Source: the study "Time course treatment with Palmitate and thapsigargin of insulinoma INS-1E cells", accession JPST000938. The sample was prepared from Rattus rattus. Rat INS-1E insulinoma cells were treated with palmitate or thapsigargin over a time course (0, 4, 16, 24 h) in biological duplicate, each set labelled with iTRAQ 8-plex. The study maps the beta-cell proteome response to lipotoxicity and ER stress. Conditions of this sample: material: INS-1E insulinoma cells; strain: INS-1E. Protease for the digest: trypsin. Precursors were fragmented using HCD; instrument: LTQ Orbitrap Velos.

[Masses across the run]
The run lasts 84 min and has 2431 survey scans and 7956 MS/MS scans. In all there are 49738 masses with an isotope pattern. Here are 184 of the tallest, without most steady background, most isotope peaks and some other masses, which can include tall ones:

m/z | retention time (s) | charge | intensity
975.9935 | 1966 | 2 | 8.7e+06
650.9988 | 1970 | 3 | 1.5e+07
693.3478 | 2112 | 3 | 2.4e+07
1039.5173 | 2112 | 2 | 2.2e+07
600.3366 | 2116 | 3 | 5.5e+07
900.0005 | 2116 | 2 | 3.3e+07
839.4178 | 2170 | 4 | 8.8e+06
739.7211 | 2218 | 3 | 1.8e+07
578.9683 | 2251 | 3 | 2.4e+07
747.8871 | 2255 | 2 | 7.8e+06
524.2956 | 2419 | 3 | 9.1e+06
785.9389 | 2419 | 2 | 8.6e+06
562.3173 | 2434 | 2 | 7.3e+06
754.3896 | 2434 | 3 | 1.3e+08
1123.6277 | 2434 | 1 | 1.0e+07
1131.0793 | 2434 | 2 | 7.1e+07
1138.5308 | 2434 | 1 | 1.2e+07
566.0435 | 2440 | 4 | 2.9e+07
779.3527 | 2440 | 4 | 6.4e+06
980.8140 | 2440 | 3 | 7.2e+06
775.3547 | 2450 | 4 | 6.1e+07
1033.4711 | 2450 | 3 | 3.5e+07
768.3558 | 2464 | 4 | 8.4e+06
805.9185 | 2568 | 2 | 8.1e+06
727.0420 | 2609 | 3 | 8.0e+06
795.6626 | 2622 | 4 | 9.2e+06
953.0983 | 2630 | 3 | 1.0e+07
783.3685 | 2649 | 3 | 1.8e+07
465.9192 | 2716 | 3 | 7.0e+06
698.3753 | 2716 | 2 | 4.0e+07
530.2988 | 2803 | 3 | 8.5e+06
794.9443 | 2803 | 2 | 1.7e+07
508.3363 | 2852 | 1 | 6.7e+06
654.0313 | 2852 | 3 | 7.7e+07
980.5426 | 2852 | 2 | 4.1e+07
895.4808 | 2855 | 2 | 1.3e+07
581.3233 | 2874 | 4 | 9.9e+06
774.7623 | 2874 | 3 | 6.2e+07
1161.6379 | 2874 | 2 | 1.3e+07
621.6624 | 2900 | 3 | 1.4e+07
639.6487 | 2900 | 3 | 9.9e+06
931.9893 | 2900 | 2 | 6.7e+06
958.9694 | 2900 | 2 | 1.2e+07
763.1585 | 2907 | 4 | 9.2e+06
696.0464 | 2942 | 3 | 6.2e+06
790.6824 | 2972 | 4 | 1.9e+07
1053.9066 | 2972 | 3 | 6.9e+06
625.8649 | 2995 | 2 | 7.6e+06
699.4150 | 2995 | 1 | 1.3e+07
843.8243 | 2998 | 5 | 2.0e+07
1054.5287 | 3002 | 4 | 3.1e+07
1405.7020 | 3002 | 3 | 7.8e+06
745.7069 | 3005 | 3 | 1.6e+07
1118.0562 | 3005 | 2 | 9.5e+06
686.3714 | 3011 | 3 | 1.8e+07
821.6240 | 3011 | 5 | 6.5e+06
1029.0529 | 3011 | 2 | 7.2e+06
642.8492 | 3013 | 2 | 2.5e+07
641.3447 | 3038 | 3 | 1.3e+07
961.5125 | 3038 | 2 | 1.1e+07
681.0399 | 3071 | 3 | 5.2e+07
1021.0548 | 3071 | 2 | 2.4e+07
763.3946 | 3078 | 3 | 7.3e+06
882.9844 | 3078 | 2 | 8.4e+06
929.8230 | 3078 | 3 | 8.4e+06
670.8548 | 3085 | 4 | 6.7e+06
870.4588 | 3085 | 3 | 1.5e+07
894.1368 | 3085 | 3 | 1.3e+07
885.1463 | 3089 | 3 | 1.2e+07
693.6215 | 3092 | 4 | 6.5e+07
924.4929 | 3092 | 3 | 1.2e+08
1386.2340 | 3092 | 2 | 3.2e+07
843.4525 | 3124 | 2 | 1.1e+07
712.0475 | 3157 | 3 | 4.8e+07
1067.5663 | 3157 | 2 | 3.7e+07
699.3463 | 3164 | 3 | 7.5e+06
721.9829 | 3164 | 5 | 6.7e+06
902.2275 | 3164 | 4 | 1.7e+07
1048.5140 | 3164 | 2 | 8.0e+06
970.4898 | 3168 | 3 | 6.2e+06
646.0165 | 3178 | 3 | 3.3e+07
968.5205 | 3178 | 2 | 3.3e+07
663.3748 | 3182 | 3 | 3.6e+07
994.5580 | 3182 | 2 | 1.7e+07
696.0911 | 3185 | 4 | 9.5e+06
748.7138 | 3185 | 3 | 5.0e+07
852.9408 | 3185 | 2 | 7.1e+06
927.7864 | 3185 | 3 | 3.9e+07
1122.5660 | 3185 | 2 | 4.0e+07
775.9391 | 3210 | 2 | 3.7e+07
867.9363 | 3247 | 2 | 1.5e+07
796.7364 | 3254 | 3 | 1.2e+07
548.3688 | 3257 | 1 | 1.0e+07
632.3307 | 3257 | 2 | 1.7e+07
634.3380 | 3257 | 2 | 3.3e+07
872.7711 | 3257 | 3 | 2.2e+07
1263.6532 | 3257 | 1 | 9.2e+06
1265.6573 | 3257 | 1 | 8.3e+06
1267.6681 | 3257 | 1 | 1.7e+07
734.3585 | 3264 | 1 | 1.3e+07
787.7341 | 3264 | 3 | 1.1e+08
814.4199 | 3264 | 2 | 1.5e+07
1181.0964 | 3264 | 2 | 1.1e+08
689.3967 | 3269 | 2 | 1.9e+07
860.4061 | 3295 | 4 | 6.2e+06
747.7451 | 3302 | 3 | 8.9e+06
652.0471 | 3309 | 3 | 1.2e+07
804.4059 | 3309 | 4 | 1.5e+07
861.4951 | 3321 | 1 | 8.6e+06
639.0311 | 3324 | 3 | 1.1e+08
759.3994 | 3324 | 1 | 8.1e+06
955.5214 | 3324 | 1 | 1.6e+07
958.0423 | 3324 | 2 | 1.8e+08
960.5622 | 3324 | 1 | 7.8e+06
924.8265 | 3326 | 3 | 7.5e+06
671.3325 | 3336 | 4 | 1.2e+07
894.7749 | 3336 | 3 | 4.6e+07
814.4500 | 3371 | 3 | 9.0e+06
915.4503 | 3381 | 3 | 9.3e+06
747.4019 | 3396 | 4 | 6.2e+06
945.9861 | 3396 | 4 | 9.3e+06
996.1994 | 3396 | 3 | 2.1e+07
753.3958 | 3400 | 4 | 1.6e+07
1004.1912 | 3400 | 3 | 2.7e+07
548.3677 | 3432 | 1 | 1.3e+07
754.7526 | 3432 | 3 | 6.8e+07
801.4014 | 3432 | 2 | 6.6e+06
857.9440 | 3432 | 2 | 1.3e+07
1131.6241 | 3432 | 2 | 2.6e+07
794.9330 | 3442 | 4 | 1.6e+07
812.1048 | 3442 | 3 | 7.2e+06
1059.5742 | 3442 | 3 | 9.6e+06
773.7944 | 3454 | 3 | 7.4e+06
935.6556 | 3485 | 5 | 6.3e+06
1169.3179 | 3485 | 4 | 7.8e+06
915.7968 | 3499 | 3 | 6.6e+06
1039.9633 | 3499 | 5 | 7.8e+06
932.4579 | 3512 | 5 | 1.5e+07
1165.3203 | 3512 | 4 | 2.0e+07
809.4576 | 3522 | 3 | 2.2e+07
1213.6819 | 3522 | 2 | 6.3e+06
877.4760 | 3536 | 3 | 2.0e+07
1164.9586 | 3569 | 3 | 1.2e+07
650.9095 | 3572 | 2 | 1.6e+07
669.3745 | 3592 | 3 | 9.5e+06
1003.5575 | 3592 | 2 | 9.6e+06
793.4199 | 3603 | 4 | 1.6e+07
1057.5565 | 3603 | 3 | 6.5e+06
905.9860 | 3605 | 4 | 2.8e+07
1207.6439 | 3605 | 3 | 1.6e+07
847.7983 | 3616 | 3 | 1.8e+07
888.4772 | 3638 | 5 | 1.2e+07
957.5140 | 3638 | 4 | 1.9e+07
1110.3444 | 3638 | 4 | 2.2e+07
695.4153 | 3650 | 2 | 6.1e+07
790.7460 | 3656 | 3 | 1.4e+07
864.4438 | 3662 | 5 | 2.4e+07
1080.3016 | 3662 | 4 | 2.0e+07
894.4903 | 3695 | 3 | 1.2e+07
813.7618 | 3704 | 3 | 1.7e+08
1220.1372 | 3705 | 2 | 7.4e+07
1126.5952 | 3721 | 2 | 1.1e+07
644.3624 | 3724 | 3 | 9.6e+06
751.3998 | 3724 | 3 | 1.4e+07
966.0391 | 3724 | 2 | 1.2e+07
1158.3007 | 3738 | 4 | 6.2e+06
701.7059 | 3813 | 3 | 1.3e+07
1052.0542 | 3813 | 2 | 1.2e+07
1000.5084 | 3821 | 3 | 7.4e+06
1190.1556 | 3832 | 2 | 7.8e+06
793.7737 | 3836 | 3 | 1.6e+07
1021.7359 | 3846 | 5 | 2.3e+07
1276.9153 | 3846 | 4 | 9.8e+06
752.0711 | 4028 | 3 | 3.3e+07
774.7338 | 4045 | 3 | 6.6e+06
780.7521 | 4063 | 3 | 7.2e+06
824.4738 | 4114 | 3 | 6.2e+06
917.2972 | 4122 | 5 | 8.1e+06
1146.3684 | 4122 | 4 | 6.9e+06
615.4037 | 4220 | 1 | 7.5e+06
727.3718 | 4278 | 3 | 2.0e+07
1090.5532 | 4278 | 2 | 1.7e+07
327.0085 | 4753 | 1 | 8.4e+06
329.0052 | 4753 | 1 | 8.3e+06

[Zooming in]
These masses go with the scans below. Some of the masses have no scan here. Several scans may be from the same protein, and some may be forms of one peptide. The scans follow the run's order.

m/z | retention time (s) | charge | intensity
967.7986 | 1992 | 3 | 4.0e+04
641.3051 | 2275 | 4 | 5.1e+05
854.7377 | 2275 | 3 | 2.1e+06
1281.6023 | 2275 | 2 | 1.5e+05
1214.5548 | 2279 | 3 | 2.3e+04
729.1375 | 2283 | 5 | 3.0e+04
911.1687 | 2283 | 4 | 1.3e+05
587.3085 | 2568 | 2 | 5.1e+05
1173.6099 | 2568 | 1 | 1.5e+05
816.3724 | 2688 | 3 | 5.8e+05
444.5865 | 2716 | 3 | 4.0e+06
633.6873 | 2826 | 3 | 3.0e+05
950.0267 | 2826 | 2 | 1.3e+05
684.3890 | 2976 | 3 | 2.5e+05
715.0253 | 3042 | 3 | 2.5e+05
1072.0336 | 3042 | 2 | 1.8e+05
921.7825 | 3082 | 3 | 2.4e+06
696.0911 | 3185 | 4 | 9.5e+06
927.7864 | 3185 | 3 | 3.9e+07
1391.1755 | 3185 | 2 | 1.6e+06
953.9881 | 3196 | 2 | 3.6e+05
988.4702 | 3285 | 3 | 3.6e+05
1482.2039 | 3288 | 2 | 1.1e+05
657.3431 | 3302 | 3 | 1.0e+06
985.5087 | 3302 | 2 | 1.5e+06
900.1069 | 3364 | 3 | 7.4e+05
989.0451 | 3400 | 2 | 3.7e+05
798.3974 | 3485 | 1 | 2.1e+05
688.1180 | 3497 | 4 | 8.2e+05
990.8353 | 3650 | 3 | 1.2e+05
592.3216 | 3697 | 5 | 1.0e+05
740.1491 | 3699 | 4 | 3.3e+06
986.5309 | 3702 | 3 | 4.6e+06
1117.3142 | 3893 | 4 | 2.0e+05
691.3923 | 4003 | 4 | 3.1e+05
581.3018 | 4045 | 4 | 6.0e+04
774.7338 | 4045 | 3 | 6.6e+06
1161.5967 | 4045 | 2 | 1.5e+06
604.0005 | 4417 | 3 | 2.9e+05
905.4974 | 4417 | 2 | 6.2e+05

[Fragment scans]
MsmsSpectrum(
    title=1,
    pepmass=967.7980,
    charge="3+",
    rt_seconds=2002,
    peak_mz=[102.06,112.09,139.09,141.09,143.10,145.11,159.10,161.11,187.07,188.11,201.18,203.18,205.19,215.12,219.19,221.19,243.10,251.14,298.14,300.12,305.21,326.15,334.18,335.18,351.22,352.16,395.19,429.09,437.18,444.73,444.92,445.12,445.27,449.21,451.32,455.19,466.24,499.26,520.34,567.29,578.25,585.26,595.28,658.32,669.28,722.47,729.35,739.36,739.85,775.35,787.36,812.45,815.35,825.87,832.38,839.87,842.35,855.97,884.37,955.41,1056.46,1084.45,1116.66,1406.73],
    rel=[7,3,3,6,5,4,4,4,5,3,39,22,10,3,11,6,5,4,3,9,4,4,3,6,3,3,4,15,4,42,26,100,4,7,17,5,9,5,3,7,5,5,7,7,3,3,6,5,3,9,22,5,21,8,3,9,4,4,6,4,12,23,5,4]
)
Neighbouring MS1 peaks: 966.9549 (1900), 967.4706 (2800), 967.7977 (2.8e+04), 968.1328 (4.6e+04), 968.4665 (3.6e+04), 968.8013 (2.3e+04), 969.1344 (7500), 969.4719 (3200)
First choice: unknown

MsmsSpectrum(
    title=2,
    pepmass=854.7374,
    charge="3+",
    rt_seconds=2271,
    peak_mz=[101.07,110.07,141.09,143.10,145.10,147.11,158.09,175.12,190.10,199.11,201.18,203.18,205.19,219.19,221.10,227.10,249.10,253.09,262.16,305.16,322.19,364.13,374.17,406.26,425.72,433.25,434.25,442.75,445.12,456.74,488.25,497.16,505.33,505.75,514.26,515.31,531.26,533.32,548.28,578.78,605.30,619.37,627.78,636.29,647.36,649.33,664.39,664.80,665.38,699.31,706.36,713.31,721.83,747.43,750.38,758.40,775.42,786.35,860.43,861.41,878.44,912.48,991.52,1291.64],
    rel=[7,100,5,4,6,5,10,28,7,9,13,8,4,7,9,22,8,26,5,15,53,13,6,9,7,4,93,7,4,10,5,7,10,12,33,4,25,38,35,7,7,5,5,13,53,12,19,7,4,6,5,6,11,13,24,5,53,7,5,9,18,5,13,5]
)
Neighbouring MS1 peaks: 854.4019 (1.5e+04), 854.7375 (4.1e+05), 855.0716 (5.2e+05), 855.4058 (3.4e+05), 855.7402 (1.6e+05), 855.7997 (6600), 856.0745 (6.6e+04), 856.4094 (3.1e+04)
First choice: (itraq8)-EVNQHDEDGNELQTTPEFR
Confidence: confident
Protein: Protein CUSTOS (Custos, Q5I034, Rattus norvegicus)
Fragment matches: y1 175.12, y2 322.19, y4 548.28, y5 649.33, y6 750.38, y7 878.44, y8 991.52, y11 1291.64, b1 434.25, b2 533.32, b3 647.36, b4 775.42, b5 912.48, b5++ 456.74, b6++ 514.26, b7++ 578.78, b8++ 636.29, b9++ 664.80, b10++ 721.83, b11++ 786.35, y1-NH3 158.09, y2-NH3 305.16, y4-NH3 531.26, y7-H2O 860.43, y7-NH3 861.41, b2-H2O 515.31, b4-NH3 758.40, b6-NH3++ 505.75, b8-NH3++ 627.78, b10-NH3++ 713.31, a1 406.26, a2 505.33, a3 619.37, a4 747.43, int(TP) 199.11, int(PE) 227.10, int(HD) 253.09, int(PEF) 374.17, int(HDED) 497.16, imm(Q) 101.07, imm(H) 110.07

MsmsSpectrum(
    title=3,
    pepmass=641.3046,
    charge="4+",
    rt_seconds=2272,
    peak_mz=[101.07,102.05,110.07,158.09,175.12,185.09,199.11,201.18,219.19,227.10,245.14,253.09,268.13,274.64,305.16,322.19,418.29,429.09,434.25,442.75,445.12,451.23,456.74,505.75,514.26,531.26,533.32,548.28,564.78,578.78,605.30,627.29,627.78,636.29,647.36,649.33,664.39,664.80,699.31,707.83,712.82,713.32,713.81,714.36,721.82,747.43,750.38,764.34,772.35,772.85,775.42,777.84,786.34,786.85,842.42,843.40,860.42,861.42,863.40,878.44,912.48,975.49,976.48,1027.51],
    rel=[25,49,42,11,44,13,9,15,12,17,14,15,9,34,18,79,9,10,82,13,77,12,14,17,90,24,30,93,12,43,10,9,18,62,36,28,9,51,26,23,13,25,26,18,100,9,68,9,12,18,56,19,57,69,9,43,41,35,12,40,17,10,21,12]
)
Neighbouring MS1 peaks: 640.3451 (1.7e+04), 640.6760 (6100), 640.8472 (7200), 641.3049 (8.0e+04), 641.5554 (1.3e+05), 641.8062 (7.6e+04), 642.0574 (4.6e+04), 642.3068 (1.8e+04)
The same neutral mass as scan 2, at another charge and at about the same time. The peaks in common include that scan's b10++, b11++, y1, y2, y4, y5, y6 and y7.
First choice: (itraq8)-EVNQHDEDGNELQTTPEFR
Confidence: confident
Protein: Protein CUSTOS (Custos, Q5I034, Rattus norvegicus)
Fragment matches: y1 175.12, y2 322.19, y3 451.23, y4 548.28, y4++ 274.64, y5 649.33, y6 750.38, y7 878.44, b1 434.25, b2 533.32, b3 647.36, b4 775.42, b5 912.48, b5++ 456.74, b6 1027.51, b6++ 514.26, b7++ 578.78, b8++ 636.29, b9++ 664.80, b10++ 721.82, b11++ 786.34, y1-NH3 158.09, y2-NH3 305.16, y4-NH3 531.26, y7-H2O 860.42, y7-NH3 861.42, b6-NH3++ 505.75, b8-H2O++ 627.29, b8-NH3++ 627.78, b10-H2O++ 712.82, b10-NH3++ 713.32, b11-NH3++ 777.84, a4 747.43, int(TP) 199.11, int(PE) 227.10, int(HD) 253.09, imm(Q) 101.07, imm(E) 102.05, imm(H) 110.07, b10-NH3++ iso1 713.81, b11++ iso1 786.85

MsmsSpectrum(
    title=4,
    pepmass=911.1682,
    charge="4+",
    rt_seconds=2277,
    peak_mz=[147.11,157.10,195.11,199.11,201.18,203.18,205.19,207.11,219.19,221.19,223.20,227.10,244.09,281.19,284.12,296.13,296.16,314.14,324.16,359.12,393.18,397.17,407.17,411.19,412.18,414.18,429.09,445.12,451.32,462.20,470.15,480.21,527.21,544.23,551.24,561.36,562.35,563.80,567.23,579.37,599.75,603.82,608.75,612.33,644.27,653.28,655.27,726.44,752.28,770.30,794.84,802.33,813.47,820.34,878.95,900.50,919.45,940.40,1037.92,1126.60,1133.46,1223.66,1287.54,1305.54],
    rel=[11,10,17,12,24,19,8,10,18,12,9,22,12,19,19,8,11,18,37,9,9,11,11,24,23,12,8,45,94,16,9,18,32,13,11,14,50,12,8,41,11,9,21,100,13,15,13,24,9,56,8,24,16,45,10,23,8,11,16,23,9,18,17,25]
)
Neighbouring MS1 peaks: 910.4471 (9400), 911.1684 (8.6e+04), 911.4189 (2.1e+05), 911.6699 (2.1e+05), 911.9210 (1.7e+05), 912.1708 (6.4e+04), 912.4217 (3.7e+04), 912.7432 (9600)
First choice: EFHHGPDPTDTAPGEQDQDVASSPPESSFQK(itraq8)
Confidence: confident
Protein: Endoplasmic reticulum resident protein 44 (Erp44, A6KJF6, Rattus norvegicus)
Fragment matches: y1 451.32, y2 579.37, y3 726.44, y4 813.47, y5 900.50, y7 1126.60, y7++ 563.80, y8 1223.66, y8++ 612.33, b3 414.18, b4 551.24, b7 820.34, b10 1133.46, b10++ 567.23, b11+++ 412.18, b12 1305.54, b12++ 653.28, b15++ 794.84, b19++ 1037.92, y2-H2O 561.36, y2-NH3 562.35, y8-NH3++ 603.82, b7-H2O 802.33, b11-H2O++ 608.75, b12-H2O 1287.54, b12-H2O++ 644.27, int(PP) 195.11, int(PT) 199.11, int(PE) 227.10, int(QD) 244.09, int(PGE) 284.12, int(DPT-H2O) 296.13, int(DPT) 314.14, int(PPE) 324.16, int(DQD) 359.12, int(HGPD) 407.17, int(PDPT) 411.19, int(PGEQD) 527.21, int(PGEQDQ) 655.27

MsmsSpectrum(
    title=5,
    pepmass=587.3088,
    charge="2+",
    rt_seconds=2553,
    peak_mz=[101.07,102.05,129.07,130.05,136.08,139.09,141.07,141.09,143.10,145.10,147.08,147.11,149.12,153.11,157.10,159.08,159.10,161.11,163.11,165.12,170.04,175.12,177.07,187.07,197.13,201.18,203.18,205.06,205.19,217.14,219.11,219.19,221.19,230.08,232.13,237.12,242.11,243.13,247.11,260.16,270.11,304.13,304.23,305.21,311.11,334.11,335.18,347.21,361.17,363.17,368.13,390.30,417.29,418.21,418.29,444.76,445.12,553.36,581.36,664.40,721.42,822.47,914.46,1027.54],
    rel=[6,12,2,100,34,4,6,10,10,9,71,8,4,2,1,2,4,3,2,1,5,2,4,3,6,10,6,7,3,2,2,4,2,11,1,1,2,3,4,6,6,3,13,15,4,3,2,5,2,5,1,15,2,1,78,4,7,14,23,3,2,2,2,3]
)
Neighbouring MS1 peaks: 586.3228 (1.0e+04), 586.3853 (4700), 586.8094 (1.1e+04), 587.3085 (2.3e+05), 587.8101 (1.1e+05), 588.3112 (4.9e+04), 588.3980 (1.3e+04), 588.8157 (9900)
First choice: (itraq8)-LYM(ox)GEIQ
Confidence: confident
Protein: U5 small nuclear ribonucleoprotein 40 kDa protein (Snrnp40, D4A944, Rattus norvegicus)
Fragment matches: y1 147.08, y2 260.16, b1 418.29, b2 581.36, b5 914.46, b6 1027.54, y1-H2O 129.07, y1-NH3 130.05, y2-NH3 243.13, b3-CH4SO 664.40, b4-CH4SO 721.42, a1 390.30, a2 553.36, int(GE-CO) 159.08, int(M(ox)G-CO) 177.07, int(GE) 187.07, int(M(ox)G) 205.06, int(YM(ox)) 311.11, int(M(ox)GE) 334.11, int(YM(ox)G) 368.13, imm(Q) 101.07, imm(E) 102.05, imm(Y) 136.08, whole tag 305.21

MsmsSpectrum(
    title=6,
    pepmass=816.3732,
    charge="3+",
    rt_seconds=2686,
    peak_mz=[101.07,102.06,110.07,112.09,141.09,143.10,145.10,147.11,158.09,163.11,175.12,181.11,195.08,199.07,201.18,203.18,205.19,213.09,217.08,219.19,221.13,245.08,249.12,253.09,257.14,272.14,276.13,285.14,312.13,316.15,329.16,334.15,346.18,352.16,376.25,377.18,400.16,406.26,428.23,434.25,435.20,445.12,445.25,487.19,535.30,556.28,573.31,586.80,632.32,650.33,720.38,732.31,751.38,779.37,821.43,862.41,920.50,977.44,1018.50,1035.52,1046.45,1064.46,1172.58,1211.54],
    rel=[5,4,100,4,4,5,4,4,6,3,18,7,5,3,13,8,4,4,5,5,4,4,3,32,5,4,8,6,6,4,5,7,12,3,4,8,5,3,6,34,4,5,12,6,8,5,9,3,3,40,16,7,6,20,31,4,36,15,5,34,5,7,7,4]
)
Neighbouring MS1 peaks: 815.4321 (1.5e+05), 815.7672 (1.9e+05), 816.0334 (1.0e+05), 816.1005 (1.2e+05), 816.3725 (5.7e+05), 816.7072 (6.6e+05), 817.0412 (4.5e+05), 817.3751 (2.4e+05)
First choice: (itraq8)-ETDEM(ox)DSFHDVTFQVGNR
Confidence: confident
Protein: Inhibitor of Bruton tyrosine kinase (Ibtk, A0A8I5ZUJ7, Rattus norvegicus)
Fragment matches: y1 175.12, y3 346.18, y4 445.25, y5 573.31, y6 720.38, y7 821.43, y8 920.50, y9 1035.52, y10 1172.58, y10++ 586.80, b1 434.25, b2 535.30, b3 650.33, b4 779.37, y1-NH3 158.09, y2-NH3 272.14, y3-NH3 329.16, y4-NH3 428.23, y5-NH3 556.28, y9-NH3 1018.50, b3-H2O 632.32, b5-CH4SO 862.41, b6-CH4SO 977.44, b7-CH4SO 1064.46, b8-CH4SO 1211.54, a1 406.26, a4 751.38, int(TD-H2O) 199.07, int(TD) 217.08, int(TF-CO) 221.13, int(DE) 245.08, int(TF) 249.12, int(HD) 253.09, int(FH-CO) 257.14, int(FQ) 276.13, int(FH) 285.14, int(DVT) 316.15, int(HDV) 352.16, int(TFQ) 377.18, int(FHD) 400.16, int(DSFH) 487.19, imm(Q) 101.07, imm(E) 102.06, imm(H) 110.07, imm(R-NH3) 112.09

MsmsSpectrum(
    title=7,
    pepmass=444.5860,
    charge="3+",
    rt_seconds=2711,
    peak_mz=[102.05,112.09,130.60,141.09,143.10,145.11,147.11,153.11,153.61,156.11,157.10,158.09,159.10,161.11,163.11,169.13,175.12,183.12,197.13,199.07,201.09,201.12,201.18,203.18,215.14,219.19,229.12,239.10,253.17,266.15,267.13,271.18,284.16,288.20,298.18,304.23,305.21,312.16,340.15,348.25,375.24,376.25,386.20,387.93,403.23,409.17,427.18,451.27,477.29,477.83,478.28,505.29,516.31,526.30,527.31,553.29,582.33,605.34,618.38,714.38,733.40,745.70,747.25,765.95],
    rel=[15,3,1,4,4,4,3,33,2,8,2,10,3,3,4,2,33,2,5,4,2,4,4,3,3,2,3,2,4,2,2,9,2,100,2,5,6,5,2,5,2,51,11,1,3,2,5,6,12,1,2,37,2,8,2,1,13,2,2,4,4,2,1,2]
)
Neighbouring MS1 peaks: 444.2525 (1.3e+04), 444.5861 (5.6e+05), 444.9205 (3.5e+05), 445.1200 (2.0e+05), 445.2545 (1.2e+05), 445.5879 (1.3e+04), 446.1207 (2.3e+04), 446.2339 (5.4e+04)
First choice: unknown

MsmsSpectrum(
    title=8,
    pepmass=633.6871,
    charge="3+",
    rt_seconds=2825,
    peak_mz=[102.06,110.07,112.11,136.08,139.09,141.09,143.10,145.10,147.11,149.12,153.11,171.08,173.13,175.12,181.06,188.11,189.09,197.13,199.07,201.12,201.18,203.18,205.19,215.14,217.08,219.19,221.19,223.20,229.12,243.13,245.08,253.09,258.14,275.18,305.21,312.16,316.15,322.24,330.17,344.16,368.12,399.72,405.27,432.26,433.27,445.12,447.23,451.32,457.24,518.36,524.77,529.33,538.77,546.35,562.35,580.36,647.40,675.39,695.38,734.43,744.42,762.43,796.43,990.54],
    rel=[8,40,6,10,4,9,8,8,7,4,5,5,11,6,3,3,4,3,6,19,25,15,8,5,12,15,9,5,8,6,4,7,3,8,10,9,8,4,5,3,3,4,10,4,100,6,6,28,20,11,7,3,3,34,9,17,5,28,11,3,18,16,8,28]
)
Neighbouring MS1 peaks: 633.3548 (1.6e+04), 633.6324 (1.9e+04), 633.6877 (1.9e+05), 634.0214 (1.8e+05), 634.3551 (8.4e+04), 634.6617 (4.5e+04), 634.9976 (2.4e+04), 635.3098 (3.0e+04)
First choice: (itraq8)-QLESLDLTDEK(itraq8)
Confidence: confident
Protein: Protein FAM118B (Fam118b, Q4QQT2, Rattus norvegicus)
Fragment matches: y1 451.32, y2 580.36, y3 695.38, y4 796.43, b1 433.27, b2 546.35, b3 675.39, b4 762.43, b6 990.54, y2-H2O 562.35, b2-NH3 529.33, b4-H2O 744.42, a1 405.27, a2 518.36, a3 647.40, a4 734.43, int(SL-CO) 173.13, int(ES-CO) 189.09, int(LT-H2O) 197.13, int(ES-H2O) 199.07, int(SL) 201.12, int(LT) 215.14, int(ES) 217.08, int(LD) 229.12, int(LE) 243.13, int(DE) 245.08, int(LES-H2O) 312.16, int(SLD) 316.15, int(LES) 330.17, imm(E) 102.06, whole tag 305.21

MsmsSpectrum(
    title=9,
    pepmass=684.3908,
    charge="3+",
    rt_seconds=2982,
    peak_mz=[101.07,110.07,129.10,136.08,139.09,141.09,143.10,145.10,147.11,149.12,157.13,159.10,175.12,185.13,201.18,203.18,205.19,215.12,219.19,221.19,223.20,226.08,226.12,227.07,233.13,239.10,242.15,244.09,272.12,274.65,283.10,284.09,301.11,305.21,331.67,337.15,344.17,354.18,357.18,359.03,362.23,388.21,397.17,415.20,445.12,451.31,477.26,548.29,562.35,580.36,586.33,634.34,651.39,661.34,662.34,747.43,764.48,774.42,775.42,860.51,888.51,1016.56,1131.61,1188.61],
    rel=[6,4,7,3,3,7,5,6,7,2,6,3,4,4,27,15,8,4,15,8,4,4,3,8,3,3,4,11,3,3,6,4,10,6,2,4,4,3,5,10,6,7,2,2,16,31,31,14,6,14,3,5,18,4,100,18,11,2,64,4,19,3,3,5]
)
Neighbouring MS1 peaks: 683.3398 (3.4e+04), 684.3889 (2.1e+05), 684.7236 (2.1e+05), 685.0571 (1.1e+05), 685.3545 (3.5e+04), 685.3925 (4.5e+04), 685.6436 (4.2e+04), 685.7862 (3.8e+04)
First choice: (itraq8)-GDANLLQDGVLAEK(itraq8)
Confidence: confident
Protein: PHD finger protein 12 (Phf12, A6HGZ8, Rattus norvegicus)
Fragment matches: y1 451.31, y2 580.36, y3 651.39, y4 764.48, b1 362.23, b2 477.26, b3 548.29, b4 662.34, b5 775.42, b6 888.51, b7 1016.56, b9 1188.61, y2-H2O 562.35, a4 634.34, a5 747.43, a6 860.51, int(LA-CO) 157.13, int(LA) 185.13, int(LQ) 242.15, int(QD) 244.09, int(DGV) 272.12, int(DAN) 301.11, int(LQD) 357.18, imm(Q) 101.07, whole tag 305.21

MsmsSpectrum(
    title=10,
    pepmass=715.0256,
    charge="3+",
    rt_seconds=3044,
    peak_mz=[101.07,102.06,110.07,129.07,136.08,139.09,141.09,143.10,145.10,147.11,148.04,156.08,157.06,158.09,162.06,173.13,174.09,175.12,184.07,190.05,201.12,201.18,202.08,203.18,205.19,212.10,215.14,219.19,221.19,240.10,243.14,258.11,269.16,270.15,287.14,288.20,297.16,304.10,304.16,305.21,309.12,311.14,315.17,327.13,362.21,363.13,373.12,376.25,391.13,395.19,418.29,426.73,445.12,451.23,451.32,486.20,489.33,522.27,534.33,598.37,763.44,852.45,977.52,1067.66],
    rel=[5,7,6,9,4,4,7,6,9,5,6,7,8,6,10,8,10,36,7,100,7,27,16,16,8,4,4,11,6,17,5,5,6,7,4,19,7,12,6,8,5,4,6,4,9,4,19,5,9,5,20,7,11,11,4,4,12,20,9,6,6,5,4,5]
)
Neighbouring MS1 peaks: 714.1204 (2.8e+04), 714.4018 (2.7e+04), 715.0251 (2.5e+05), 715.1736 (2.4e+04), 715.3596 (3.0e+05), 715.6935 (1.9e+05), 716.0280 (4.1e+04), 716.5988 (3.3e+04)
First choice: (ac)-M(ox)NSLEQAEDLK(itraq8)AFER
Confidence: confident
Protein: Nuclear envelope phosphatase-regulatory subunit 1 (RGD1308816_predicted, A6KDA6, Rattus norvegicus)
Fragment matches: y1 175.12, y2 304.16, y3 451.23, y4 522.27, y6 1067.66, y6++ 534.33, y14++ 977.52, b1 190.05, b2 304.10, b3 391.13, y1-NH3 158.09, y2-NH3 287.14, b2-CH4SO 240.10, b3-CH4SO 327.13, b3-H2O 373.12, b4-H2O 486.20, a1 162.06, a3 363.13, int(NSL-H2O) 297.16, int(NSL) 315.17, imm(Q) 101.07, imm(E) 102.06, whole tag 305.21

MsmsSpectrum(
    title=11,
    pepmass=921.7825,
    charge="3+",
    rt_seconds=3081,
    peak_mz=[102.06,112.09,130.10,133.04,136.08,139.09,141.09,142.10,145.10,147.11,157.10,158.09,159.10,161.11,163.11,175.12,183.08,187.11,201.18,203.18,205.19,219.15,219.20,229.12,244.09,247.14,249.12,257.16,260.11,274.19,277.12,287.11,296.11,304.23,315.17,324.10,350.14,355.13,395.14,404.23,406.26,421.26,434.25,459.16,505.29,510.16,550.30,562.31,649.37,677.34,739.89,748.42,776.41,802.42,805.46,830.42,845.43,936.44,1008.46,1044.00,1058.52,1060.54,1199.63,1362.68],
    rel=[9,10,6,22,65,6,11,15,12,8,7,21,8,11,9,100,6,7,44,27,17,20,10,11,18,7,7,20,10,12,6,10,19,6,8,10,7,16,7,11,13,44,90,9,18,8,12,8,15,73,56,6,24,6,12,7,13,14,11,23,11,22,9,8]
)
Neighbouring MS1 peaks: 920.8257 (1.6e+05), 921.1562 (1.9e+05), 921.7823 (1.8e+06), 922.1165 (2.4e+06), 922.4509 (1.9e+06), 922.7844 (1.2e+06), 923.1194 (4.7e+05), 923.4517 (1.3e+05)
First choice: (itraq8)-EAGDVC(cam)YADVYRD(-h2o)GTGVVEFVR
Confidence: possible
Competing matches: (itraq8)-EAGDVC(cam)YADVYRDGT(-h2o)GVVEFVR [possible]
Positional isomers that this scan does not fully resolve.
Protein: Serine/arginine-rich splicing factor 1 (Srsf1, A0A8I6GMR8, Rattus norvegicus)
Fragment matches for the leading candidate: y1 175.12, y2 274.19, y3 421.26, y4 550.30, y5 649.37, y6 748.42, y7 805.46, y10 1060.54, y13++ 739.89, y18++ 1044.00, b1 434.25, b2 505.29, b3 562.31, b4 677.34, b5 776.41, b6 936.44, b16++ 1008.46, y1-NH3 158.09, y2-NH3 257.16, y3-NH3 404.23, y11-NH3 1199.63, y12-NH3 1362.68, a1 406.26, int(GV) 157.10, int(FV-CO) 219.15, int(VE) 229.12, int(AGD) 244.09, int(FV) 247.14, int(EF-CO) 249.12, int(VC(cam)) 260.11, int(EF) 277.12, int(C(cam)Y-CO) 296.11, int(GTGV) 315.17, int(C(cam)Y) 324.10, int(YAD) 350.14, int(C(cam)YA) 395.14, int(C(cam)YAD) 510.16, imm(E) 102.06, imm(R-NH3) 112.09, imm(C(cam)) 133.04, imm(Y) 136.08

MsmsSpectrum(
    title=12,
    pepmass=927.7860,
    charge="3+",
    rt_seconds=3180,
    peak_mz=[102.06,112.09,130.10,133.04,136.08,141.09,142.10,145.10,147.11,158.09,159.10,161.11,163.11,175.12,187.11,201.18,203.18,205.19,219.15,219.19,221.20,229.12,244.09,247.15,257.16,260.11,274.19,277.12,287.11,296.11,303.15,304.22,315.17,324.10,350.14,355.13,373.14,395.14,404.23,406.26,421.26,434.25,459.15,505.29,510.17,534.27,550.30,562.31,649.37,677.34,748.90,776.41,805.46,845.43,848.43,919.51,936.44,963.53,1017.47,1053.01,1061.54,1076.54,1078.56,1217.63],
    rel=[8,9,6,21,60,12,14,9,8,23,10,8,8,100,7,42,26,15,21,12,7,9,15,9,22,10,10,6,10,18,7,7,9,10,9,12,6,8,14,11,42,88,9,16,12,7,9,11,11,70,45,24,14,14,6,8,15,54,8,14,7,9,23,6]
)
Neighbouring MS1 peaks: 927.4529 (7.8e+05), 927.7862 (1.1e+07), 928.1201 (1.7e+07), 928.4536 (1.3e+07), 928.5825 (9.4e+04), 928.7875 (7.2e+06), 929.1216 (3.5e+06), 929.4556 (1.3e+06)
First choice: (itraq8)-EAGDVC(cam)YADVYRDGTGVVEFVR
Confidence: confident
Protein: Serine/arginine-rich splicing factor 1 (Srsf1, A0A8I6GMR8, Rattus norvegicus)
Fragment matches: y1 175.12, y2 274.19, y3 421.26, y4 550.30, y5 649.37, y7 805.46, y9 963.53, y10 1078.56, y13++ 748.90, y18++ 1053.01, b1 434.25, b2 505.29, b3 562.31, b4 677.34, b5 776.41, b6 936.44, b16++ 1017.47, y1-NH3 158.09, y2-NH3 257.16, y3-NH3 404.23, y10-NH3 1061.54, y11-NH3 1217.63, a1 406.26, int(FV-CO) 219.15, int(VE) 229.12, int(AGD) 244.09, int(FV) 247.15, int(VC(cam)) 260.11, int(EF) 277.12, int(C(cam)Y-CO) 296.11, int(GTGV) 315.17, int(C(cam)Y) 324.10, int(YAD) 350.14, int(C(cam)YA) 395.14, int(C(cam)YAD) 510.17, int(DVYR) 534.27, imm(E) 102.06, imm(R-NH3) 112.09, imm(C(cam)) 133.04, imm(Y) 136.08

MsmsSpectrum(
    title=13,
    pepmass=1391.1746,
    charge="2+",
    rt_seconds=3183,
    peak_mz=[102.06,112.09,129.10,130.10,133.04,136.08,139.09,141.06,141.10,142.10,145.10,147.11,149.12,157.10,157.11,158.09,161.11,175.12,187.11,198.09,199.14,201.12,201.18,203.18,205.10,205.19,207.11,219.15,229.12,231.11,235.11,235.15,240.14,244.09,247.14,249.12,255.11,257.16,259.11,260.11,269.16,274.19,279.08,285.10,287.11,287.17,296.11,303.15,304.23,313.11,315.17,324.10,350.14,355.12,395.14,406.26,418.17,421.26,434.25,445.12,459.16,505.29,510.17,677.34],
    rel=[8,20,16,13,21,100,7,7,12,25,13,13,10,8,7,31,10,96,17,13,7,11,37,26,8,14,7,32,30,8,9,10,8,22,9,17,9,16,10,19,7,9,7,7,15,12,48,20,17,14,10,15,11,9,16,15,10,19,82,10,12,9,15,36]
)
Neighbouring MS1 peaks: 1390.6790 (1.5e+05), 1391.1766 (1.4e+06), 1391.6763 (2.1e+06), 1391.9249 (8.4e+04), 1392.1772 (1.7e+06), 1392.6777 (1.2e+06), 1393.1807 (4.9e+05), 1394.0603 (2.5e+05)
The same neutral mass as scan 12, at another charge and at about the same time. Recurring here: scan 12's b1, b2, b4, y1, y2 and y3.
First choice: (itraq8)-EAGDVC(cam)YADVYRDGTGVVEFVR
Confidence: probable
Protein: Serine/arginine-rich splicing factor 1 (Srsf1, A0A8I6GMR8, Rattus norvegicus)
Fragment matches: y1 175.12, y2 274.19, y3 421.26, b1 434.25, b2 505.29, b4 677.34, y1-H2O 157.11, y1-NH3 158.09, y2-NH3 257.16, a1 406.26, int(AGD) 244.09, int(GTGV) 315.17, int(YAD) 350.14, int(C(cam)YA) 395.14, int(C(cam)YAD) 510.17, imm(E) 102.06, imm(R-NH3) 112.09, imm(C(cam)) 133.04, imm(Y) 136.08

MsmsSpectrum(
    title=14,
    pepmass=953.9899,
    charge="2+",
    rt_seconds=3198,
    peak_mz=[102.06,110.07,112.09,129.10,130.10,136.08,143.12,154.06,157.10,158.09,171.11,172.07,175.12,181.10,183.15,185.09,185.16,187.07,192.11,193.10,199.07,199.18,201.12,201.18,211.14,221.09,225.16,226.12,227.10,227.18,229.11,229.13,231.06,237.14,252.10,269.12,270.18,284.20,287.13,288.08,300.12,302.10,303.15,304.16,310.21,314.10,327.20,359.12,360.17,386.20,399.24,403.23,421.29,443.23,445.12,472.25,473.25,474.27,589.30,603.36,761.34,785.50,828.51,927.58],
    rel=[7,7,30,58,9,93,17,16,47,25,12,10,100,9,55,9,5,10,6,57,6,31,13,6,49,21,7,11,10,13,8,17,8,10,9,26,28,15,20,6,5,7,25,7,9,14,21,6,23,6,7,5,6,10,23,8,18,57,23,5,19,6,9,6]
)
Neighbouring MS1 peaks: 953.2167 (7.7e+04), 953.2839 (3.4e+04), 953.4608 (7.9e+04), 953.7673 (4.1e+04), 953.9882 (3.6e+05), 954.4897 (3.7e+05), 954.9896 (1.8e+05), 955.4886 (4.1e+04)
First choice: no reliable match

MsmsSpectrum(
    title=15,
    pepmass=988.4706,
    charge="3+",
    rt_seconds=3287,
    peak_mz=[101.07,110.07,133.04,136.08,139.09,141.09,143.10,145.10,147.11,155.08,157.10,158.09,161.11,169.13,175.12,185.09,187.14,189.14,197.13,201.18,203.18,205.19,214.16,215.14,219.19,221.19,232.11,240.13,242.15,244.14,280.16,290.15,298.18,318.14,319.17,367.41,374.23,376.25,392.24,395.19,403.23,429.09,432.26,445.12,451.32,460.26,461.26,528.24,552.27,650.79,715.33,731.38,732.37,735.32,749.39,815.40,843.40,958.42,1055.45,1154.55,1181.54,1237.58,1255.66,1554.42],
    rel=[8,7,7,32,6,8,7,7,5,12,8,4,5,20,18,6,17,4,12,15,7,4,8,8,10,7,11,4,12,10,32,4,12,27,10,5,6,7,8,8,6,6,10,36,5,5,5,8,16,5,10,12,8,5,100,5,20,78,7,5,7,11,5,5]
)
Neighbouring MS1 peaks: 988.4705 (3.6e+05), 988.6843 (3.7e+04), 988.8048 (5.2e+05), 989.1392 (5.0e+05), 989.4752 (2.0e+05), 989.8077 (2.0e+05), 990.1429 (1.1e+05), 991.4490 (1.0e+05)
First choice: (itraq8)-SC(cam)YQDPVTLQLAC(cam)VC(cam)DPGYIGSR
Confidence: confident
Protein: Laminin subunit beta-1 (Lamb1, A0A8I5ZQ25, Rattus norvegicus)
Fragment matches: y1 175.12, y3 319.17, y4 432.26, y7 749.39, b1 392.24, b2 552.27, b3 715.33, b4 843.40, b5 958.42, b6 1055.45, b7 1154.55, y1-NH3 158.09, y2-H2O 244.14, y7-H2O 731.38, y7-NH3 732.37, b8-H2O 1237.58, a4 815.40, int(PG) 155.08, int(PV-CO) 169.13, int(TL-CO) 187.14, int(PV) 197.13, int(LQ-CO) 214.16, int(TL) 215.14, int(LQ) 242.15, int(PVT-H2O) 280.16, int(PVT) 298.18, int(PGY) 318.14, imm(Q) 101.07, imm(C(cam)) 133.04, imm(Y) 136.08

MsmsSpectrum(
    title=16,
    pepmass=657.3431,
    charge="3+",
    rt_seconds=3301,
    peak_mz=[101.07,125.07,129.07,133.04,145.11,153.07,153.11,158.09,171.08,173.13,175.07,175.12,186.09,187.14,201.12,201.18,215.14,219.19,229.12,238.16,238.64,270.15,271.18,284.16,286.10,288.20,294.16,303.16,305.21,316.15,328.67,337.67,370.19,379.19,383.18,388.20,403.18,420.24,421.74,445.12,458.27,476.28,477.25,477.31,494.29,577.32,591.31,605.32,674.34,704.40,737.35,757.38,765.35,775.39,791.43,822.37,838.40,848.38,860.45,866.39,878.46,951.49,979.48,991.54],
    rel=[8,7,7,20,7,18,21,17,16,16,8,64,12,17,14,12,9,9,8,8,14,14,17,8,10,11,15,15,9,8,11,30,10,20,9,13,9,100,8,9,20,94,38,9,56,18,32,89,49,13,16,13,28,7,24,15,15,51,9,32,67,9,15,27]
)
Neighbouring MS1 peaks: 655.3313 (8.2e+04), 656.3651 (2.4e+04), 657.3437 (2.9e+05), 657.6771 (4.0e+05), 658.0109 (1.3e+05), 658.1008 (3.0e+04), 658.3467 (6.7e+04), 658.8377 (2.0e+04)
First choice: (itraq8)-DGQC(cam)TLISSLDSTLR
Confidence: confident
Protein: WD repeat domain-containing protein 83 (Wdr83, Q5BLX8, Rattus norvegicus)
Fragment matches: y1 175.12, y2 288.20, y4 476.28, y4++ 238.64, y5 591.31, y6 704.40, y7 791.43, y8 878.46, y9 991.54, b1 420.24, b2 477.25, b3 605.32, b4 765.35, b5 866.39, b6 979.48, y1-NH3 158.09, y2-NH3 271.18, y4-H2O 458.27, y8-H2O 860.45, y12-H2O++ 674.34, b5-H2O 848.38, a3 577.32, a4 737.35, a5 838.40, a6 951.49, int(IS-CO) 173.13, int(SS) 175.07, int(GQ) 186.09, int(TL-CO) 187.14, int(IS) 201.12, int(TL) 215.14, int(LD) 229.12, int(SLD) 316.15, int(SSLD) 403.18, imm(Q) 101.07, imm(C(cam)) 133.04, whole tag 305.21

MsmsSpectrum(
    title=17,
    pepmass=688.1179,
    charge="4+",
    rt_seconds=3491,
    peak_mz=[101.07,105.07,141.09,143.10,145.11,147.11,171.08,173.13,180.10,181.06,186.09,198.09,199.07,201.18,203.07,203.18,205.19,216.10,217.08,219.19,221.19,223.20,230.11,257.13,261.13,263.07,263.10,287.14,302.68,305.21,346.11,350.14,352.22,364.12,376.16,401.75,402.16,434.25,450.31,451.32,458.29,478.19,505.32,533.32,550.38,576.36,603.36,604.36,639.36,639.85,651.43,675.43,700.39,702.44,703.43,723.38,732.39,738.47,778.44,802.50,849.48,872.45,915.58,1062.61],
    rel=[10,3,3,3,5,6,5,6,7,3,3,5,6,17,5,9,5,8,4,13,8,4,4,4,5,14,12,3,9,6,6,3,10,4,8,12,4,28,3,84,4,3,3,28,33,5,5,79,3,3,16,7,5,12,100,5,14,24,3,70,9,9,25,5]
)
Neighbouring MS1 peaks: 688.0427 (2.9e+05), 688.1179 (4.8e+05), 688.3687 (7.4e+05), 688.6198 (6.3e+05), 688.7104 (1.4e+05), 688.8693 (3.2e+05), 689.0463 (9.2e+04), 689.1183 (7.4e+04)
First choice: (itraq8)-EVAVVLM(ox)DTQGAFDSQSTVK(itraq8)
Confidence: confident
Protein: Atlastin-3 (Atl3, Q0ZHH6, Rattus norvegicus)
Fragment matches: y1 451.32, y2 550.38, y3 651.43, y4 738.47, b1 434.25, b2 533.32, b3 604.36, b4 703.43, b5 802.50, b6 915.58, b7 1062.61, a2 505.32, a3 576.36, a4 675.43, int(QG) 186.09, int(SQ-H2O) 198.09, int(DT-H2O) 199.07, int(DS) 203.07, int(SQ) 216.10, int(DT) 217.08, int(TQ) 230.11, int(QGA) 257.13, int(LM(ox)) 261.13, int(M(ox)D) 263.07, int(FD) 263.10, int(TQG) 287.14, int(M(ox)DT-H2O) 346.11, int(FDS) 350.14, int(M(ox)DT) 364.12, int(LM(ox)D) 376.16, int(DTQG) 402.16, int(FDSQ) 478.19, imm(Q) 101.07, whole tag 305.21

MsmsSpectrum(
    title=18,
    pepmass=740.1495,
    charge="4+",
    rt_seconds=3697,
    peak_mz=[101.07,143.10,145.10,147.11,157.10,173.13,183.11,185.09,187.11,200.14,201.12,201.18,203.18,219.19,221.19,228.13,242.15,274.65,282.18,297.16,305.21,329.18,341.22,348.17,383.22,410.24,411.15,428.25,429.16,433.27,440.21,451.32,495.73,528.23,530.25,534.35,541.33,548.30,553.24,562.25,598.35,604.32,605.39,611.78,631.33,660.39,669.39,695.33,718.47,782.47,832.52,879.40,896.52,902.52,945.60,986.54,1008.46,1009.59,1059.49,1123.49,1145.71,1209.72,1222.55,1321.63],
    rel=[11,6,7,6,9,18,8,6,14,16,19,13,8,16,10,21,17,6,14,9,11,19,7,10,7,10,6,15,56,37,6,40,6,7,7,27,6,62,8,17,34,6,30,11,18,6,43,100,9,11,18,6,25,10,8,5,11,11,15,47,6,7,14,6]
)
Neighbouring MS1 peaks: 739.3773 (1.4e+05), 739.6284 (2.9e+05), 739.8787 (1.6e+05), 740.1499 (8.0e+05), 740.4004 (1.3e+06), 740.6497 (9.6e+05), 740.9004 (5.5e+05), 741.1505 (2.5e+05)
First choice: (itraq8)-QDM(ox)PSEDVVSLQVSLINLAM(ox)K(itraq8)
Confidence: confident
Protein: Vacuolar protein sorting-associated protein 35 (Vps35, A0A8I6AI89, Rattus norvegicus)
Fragment matches: y1 451.32, y2 598.35, y3 669.39, y4 782.47, y5 896.52, y6 1009.59, y8 1209.72, b1 433.27, b2 548.30, b3 695.33, b6 1008.46, b7 1123.49, b8 1222.55, b9 1321.63, y2-CH4SO 534.35, y3-CH4SO 605.39, y4-CH4SO 718.47, y4-NH3++ 383.22, y5-CH4SO 832.52, y6-CH4SO 945.60, y8-CH4SO 1145.71, b3-CH4SO 631.33, b7-CH4SO 1059.49, p+++ 986.54, int(PS-CO) 157.10, int(SL-CO) 173.13, int(SL-H2O) 183.11, int(PS) 185.09, int(VS) 187.11, int(QV-CO) 200.14, int(SL) 201.12, int(QV) 228.13, int(LQ) 242.15, int(SLQ) 329.18, int(LQV) 341.22, int(VSLQ) 428.25, int(PSED) 429.16, int(PSEDV) 528.23, imm(Q) 101.07, whole tag 305.21

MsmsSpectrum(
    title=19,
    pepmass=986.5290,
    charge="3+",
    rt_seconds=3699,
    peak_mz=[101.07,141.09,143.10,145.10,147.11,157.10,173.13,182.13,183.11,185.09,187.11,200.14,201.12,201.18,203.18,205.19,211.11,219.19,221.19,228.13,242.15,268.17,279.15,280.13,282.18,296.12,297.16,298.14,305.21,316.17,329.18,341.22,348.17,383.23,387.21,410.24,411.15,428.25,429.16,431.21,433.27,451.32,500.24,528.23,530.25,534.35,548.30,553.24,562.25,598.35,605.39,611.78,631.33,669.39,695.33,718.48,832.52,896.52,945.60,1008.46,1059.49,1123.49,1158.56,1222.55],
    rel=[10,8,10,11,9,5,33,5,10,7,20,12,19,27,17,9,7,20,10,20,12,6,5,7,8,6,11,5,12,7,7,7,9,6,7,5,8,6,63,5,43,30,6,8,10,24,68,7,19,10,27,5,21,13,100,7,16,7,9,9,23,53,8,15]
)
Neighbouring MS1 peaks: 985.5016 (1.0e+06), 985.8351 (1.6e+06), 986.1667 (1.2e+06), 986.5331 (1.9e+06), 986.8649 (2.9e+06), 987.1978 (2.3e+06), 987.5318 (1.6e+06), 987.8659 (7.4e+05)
Same neutral mass as scan 18, at another charge and at about the same time. The peaks in common include that scan's b3, b6, b7, b8, y1, y2, y3 and y5.
First choice: (itraq8)-QDM(ox)PSEDVVSLQVSLINLAM(ox)K(itraq8)
Confidence: confident
Protein: Vacuolar protein sorting-associated protein 35 (Vps35, A0A8I6AI89, Rattus norvegicus)
Fragment matches: y1 451.32, y2 598.35, y3 669.39, y5 896.52, b1 433.27, b2 548.30, b3 695.33, b6 1008.46, b7 1123.49, b8 1222.55, y2-CH4SO 534.35, y3-CH4SO 605.39, y4-CH4SO 718.48, y4-NH3++ 383.23, y5-CH4SO 832.52, y6-CH4SO 945.60, b3-CH4SO 631.33, b7-CH4SO 1059.49, b8-CH4SO 1158.56, int(SLQ) 329.18, int(LQV) 341.22, int(VSLQ) 428.25, int(PSED) 429.16, int(PSEDV) 528.23, imm(Q) 101.07, whole tag 305.21

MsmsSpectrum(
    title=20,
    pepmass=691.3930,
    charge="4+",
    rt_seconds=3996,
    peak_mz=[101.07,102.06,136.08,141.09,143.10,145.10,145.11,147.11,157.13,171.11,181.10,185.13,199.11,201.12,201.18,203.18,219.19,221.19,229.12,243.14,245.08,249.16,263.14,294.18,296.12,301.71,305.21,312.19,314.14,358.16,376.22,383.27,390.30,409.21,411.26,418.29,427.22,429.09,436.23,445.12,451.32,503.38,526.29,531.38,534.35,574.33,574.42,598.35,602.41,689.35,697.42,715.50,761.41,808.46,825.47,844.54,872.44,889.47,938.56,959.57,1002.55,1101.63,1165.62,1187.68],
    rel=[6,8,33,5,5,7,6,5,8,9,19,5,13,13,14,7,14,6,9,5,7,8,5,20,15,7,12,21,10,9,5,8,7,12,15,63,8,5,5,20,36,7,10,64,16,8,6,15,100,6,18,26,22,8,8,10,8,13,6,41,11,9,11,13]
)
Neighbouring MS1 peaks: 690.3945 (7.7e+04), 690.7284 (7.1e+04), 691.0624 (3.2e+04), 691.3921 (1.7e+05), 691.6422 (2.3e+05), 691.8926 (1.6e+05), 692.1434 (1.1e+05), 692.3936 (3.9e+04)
First choice: (itraq8)-LLAIEDIDPTLVYIQYM(ox)K(itraq8)
Confidence: confident
Protein: Cleavage stimulation factor subunit 3 (Cstf3, F1M4W7, Rattus norvegicus)
Fragment matches: y1 451.32, y2 598.35, y3 761.41, y4 889.47, y5 1002.55, y6 1165.62, b1 418.29, b2 531.38, b3 602.41, b4 715.50, b5 844.54, b6 959.57, b8 1187.68, y2-CH4SO 534.35, y3-CH4SO 697.42, y4-CH4SO 825.47, y4-NH3 872.44, y5-CH4SO 938.56, y6-CH4SO 1101.63, a1 390.30, a2 503.38, a3 574.42, int(LA-CO) 157.13, int(PT-CO) 171.11, int(PT-H2O) 181.10, int(LA) 185.13, int(PT) 199.11, int(DI-CO) 201.12, int(DI) 229.12, int(IE) 243.14, int(ED) 245.08, int(VY) 263.14, int(PTL-H2O) 294.18, int(DPT-H2O) 296.12, int(PTL) 312.19, int(DPT) 314.14, int(IED) 358.16, int(LVY) 376.22, int(PTLV) 411.26, int(IDPT) 427.22, int(PTLVY) 574.33, imm(Q) 101.07, imm(E) 102.06, imm(Y) 136.08, whole tag 305.21

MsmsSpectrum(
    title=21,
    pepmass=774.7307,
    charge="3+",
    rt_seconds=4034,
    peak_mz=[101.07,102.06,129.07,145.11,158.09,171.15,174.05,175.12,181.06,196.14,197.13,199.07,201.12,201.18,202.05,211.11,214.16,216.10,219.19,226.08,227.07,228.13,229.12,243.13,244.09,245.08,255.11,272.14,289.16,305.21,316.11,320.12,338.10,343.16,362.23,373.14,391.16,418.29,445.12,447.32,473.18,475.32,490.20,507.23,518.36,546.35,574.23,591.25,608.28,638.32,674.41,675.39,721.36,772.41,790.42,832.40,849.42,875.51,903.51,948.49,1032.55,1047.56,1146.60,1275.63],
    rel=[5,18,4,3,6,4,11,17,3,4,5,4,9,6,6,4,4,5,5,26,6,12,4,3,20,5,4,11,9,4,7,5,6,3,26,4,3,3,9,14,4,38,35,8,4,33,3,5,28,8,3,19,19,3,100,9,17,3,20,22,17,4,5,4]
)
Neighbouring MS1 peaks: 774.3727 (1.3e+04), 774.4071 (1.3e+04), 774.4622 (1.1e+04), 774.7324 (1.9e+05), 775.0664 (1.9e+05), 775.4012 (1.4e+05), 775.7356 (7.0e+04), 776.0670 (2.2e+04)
First choice: (itraq8)-GLAEDIENEVVQITW(diox)NR
Confidence: probable
Protein: 116 kDa U5 small nuclear ribonucleoprotein component (Eftud2, F1LM66, Rattus norvegicus)
Fragment matches: y1 175.12, y2 289.16, y3 507.23, y4 608.28, y5 721.36, y6 849.42, y7 948.49, y8 1047.56, b1 362.23, b2 475.32, b3 546.35, b4 675.39, b5 790.42, b6 903.51, b7 1032.55, b8 1146.60, b9 1275.63, y1-NH3 158.09, y2-NH3 272.14, y3-NH3 490.20, y4-NH3 591.25, y6-NH3 832.40, b5-H2O 772.41, a2 447.32, a3 518.36, a6 875.51, int(DI-CO) 201.12, int(EN-CO) 216.10, int(EN-H2O) 226.08, int(ED-H2O) 227.07, int(VQ) 228.13, int(DI) 229.12, int(IE) 243.13, int(EN) 244.09, int(ED) 245.08, int(AED) 316.11, int(TW(diox)) 320.12, int(NEV) 343.16, int(ENE) 373.14, imm(Q) 101.07, imm(E) 102.06, whole tag 305.21

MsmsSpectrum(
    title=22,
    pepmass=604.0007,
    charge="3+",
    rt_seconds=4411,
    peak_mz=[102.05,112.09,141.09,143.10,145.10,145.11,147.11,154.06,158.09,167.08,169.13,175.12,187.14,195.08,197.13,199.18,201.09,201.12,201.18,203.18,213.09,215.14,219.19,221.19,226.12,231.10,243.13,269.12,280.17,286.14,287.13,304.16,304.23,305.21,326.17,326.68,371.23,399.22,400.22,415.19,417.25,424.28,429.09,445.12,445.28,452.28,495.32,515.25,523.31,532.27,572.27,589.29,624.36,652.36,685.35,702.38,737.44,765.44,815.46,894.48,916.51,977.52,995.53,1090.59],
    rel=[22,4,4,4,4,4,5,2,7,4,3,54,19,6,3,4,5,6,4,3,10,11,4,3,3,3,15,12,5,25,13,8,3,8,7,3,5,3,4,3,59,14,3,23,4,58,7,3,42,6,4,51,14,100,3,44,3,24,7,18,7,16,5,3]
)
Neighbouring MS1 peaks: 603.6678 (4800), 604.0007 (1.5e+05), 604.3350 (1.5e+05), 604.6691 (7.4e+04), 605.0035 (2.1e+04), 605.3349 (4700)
First choice: (itraq8)-FAELETILGDIER
Confidence: confident
Protein: Crooked neck-like protein 1 (Crnkl1, P63155, Rattus norvegicus)
Fragment matches: y1 175.12, y2 304.16, y3 417.25, y4 532.27, y5 589.29, y6 702.38, y7 815.46, y8 916.51, b1 452.28, b2 523.31, b3 652.36, b4 765.44, b5 894.48, b6 995.53, y1-NH3 158.09, y2-NH3 287.13, y3-NH3 400.22, y4-NH3 515.25, y5-NH3 572.27, y5-H2O++ 286.14, y6-NH3 685.35, b6-H2O 977.52, b7-H2O 1090.59, a1 424.28, a2 495.32, a3 624.36, a4 737.44, int(TI-CO) 187.14, int(TI-H2O) 197.13, int(AE) 201.09, int(ET-H2O) 213.09, int(TI) 215.14, int(ET) 231.10, int(EL) 243.13, int(ILGD) 399.22, int(GDIE) 415.19, imm(E) 102.05, imm(R-NH3) 112.09, whole tag 305.21

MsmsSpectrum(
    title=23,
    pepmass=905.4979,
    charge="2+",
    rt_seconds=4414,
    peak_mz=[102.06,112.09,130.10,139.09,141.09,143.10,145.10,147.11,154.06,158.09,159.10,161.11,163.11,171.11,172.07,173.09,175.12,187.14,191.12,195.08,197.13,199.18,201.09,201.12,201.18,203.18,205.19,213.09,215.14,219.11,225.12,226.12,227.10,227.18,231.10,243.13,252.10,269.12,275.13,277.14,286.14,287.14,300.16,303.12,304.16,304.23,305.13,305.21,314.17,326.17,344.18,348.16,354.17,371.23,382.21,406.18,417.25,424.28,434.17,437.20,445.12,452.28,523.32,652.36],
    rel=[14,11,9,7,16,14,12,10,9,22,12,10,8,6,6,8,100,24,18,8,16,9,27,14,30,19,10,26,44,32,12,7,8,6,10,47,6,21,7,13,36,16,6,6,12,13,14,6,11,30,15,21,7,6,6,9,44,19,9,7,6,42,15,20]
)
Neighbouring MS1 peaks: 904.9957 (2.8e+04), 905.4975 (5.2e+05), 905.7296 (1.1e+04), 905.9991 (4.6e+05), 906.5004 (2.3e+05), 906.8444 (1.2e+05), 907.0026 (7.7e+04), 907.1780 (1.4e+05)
The same neutral mass as scan 22, at another charge and at about the same time. The peaks in common include scan 22's b1, b2, b3, y1, y2 and y3.
First choice: (itraq8)-FAELETILGDIER
Confidence: confident
Protein: Crooked neck-like protein 1 (Crnkl1, P63155, Rattus norvegicus)
Fragment matches: y1 175.12, y2 304.16, y3 417.25, b1 452.28, b2 523.32, b3 652.36, y1-NH3 158.09, y2-NH3 287.14, a1 424.28, int(LGD) 286.14, int(AEL) 314.17, int(LET-H2O) 326.17, int(LET) 344.18, imm(E) 102.06, imm(R-NH3) 112.09, whole tag 305.21

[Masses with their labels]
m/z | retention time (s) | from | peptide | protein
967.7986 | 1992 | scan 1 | unknown | -
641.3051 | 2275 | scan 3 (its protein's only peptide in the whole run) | (itraq8)-EVNQHDEDGNELQTTPEFR | Custos (rests on one peptide)
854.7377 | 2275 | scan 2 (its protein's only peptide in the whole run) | (itraq8)-EVNQHDEDGNELQTTPEFR | Custos (rests on one peptide)
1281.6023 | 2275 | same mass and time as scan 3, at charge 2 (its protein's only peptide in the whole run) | (itraq8)-EVNQHDEDGNELQTTPEFR | Custos (rests on one peptide)
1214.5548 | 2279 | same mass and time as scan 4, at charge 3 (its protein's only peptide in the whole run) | EFHHGPDPTDTAPGEQDQDVASSPPESSFQK(itraq8) | Erp44 (rests on one peptide)
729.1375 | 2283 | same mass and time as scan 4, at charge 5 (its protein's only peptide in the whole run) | EFHHGPDPTDTAPGEQDQDVASSPPESSFQK(itraq8) | Erp44 (rests on one peptide)
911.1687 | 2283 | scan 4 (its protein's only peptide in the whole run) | EFHHGPDPTDTAPGEQDQDVASSPPESSFQK(itraq8) | Erp44 (rests on one peptide)
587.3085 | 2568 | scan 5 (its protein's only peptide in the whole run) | (itraq8)-LYM(ox)GEIQ | Snrnp40 (rests on one peptide)
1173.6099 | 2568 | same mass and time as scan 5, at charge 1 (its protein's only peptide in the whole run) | (itraq8)-LYM(ox)GEIQ | Snrnp40 (rests on one peptide)
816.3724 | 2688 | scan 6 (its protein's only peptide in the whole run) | (itraq8)-ETDEM(ox)DSFHDVTFQVGNR | Ibtk (rests on one peptide)
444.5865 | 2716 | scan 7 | unknown | -
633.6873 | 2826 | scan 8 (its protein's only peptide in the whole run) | (itraq8)-QLESLDLTDEK(itraq8) | Fam118b (rests on one peptide)
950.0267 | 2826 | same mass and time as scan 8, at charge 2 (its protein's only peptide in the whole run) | (itraq8)-QLESLDLTDEK(itraq8) | Fam118b (rests on one peptide)
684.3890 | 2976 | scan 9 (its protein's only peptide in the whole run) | (itraq8)-GDANLLQDGVLAEK(itraq8) | Phf12 (rests on one peptide)
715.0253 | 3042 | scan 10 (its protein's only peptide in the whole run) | (ac)-M(ox)NSLEQAEDLK(itraq8)AFER | Nuclear envelope phosphatase-regulatory subunit 1 (A6KDA6) (rests on one peptide)
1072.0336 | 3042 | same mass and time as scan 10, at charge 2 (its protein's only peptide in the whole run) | (ac)-M(ox)NSLEQAEDLK(itraq8)AFER | Nuclear envelope phosphatase-regulatory subunit 1 (A6KDA6) (rests on one peptide)
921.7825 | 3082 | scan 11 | (itraq8)-EAGDVC(cam)YADVYRD(-h2o)GTGVVEFVR (site uncertain) | Srsf1
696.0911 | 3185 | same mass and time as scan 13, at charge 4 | (itraq8)-EAGDVC(cam)YADVYRDGTGVVEFVR | Srsf1
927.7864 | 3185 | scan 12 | (itraq8)-EAGDVC(cam)YADVYRDGTGVVEFVR | Srsf1
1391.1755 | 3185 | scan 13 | (itraq8)-EAGDVC(cam)YADVYRDGTGVVEFVR | Srsf1
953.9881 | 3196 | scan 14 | unknown | -
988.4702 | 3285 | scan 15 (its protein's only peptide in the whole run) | (itraq8)-SC(cam)YQDPVTLQLAC(cam)VC(cam)DPGYIGSR | Lamb1 (rests on one peptide)
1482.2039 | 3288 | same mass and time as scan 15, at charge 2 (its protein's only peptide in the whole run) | (itraq8)-SC(cam)YQDPVTLQLAC(cam)VC(cam)DPGYIGSR | Lamb1 (rests on one peptide)
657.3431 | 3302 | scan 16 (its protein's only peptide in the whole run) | (itraq8)-DGQC(cam)TLISSLDSTLR | Wdr83 (rests on one peptide)
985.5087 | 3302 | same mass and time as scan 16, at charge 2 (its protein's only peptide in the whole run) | (itraq8)-DGQC(cam)TLISSLDSTLR | Wdr83 (rests on one peptide)
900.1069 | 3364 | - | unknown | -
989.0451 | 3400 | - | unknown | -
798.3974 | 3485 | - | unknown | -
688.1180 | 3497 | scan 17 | (itraq8)-EVAVVLM(ox)DTQGAFDSQSTVK(itraq8) | Atl3
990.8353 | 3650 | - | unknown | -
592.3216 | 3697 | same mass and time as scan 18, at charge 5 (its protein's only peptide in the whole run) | (itraq8)-QDM(ox)PSEDVVSLQVSLINLAM(ox)K(itraq8) | Vps35 (rests on one peptide)
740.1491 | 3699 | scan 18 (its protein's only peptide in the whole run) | (itraq8)-QDM(ox)PSEDVVSLQVSLINLAM(ox)K(itraq8) | Vps35 (rests on one peptide)
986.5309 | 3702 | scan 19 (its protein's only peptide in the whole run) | (itraq8)-QDM(ox)PSEDVVSLQVSLINLAM(ox)K(itraq8) | Vps35 (rests on one peptide)
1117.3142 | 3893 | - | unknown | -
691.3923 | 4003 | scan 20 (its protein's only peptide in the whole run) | (itraq8)-LLAIEDIDPTLVYIQYM(ox)K(itraq8) | Cstf3 (rests on one peptide)
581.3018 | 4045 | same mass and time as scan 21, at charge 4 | (itraq8)-GLAEDIENEVVQITW(diox)NR | Eftud2
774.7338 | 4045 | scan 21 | (itraq8)-GLAEDIENEVVQITW(diox)NR | Eftud2
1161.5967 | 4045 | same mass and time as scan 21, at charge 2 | (itraq8)-GLAEDIENEVVQITW(diox)NR | Eftud2
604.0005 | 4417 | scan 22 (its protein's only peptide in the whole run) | (itraq8)-FAELETILGDIER | Crnkl1 (rests on one peptide)
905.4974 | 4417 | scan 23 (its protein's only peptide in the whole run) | (itraq8)-FAELETILGDIER | Crnkl1 (rests on one peptide)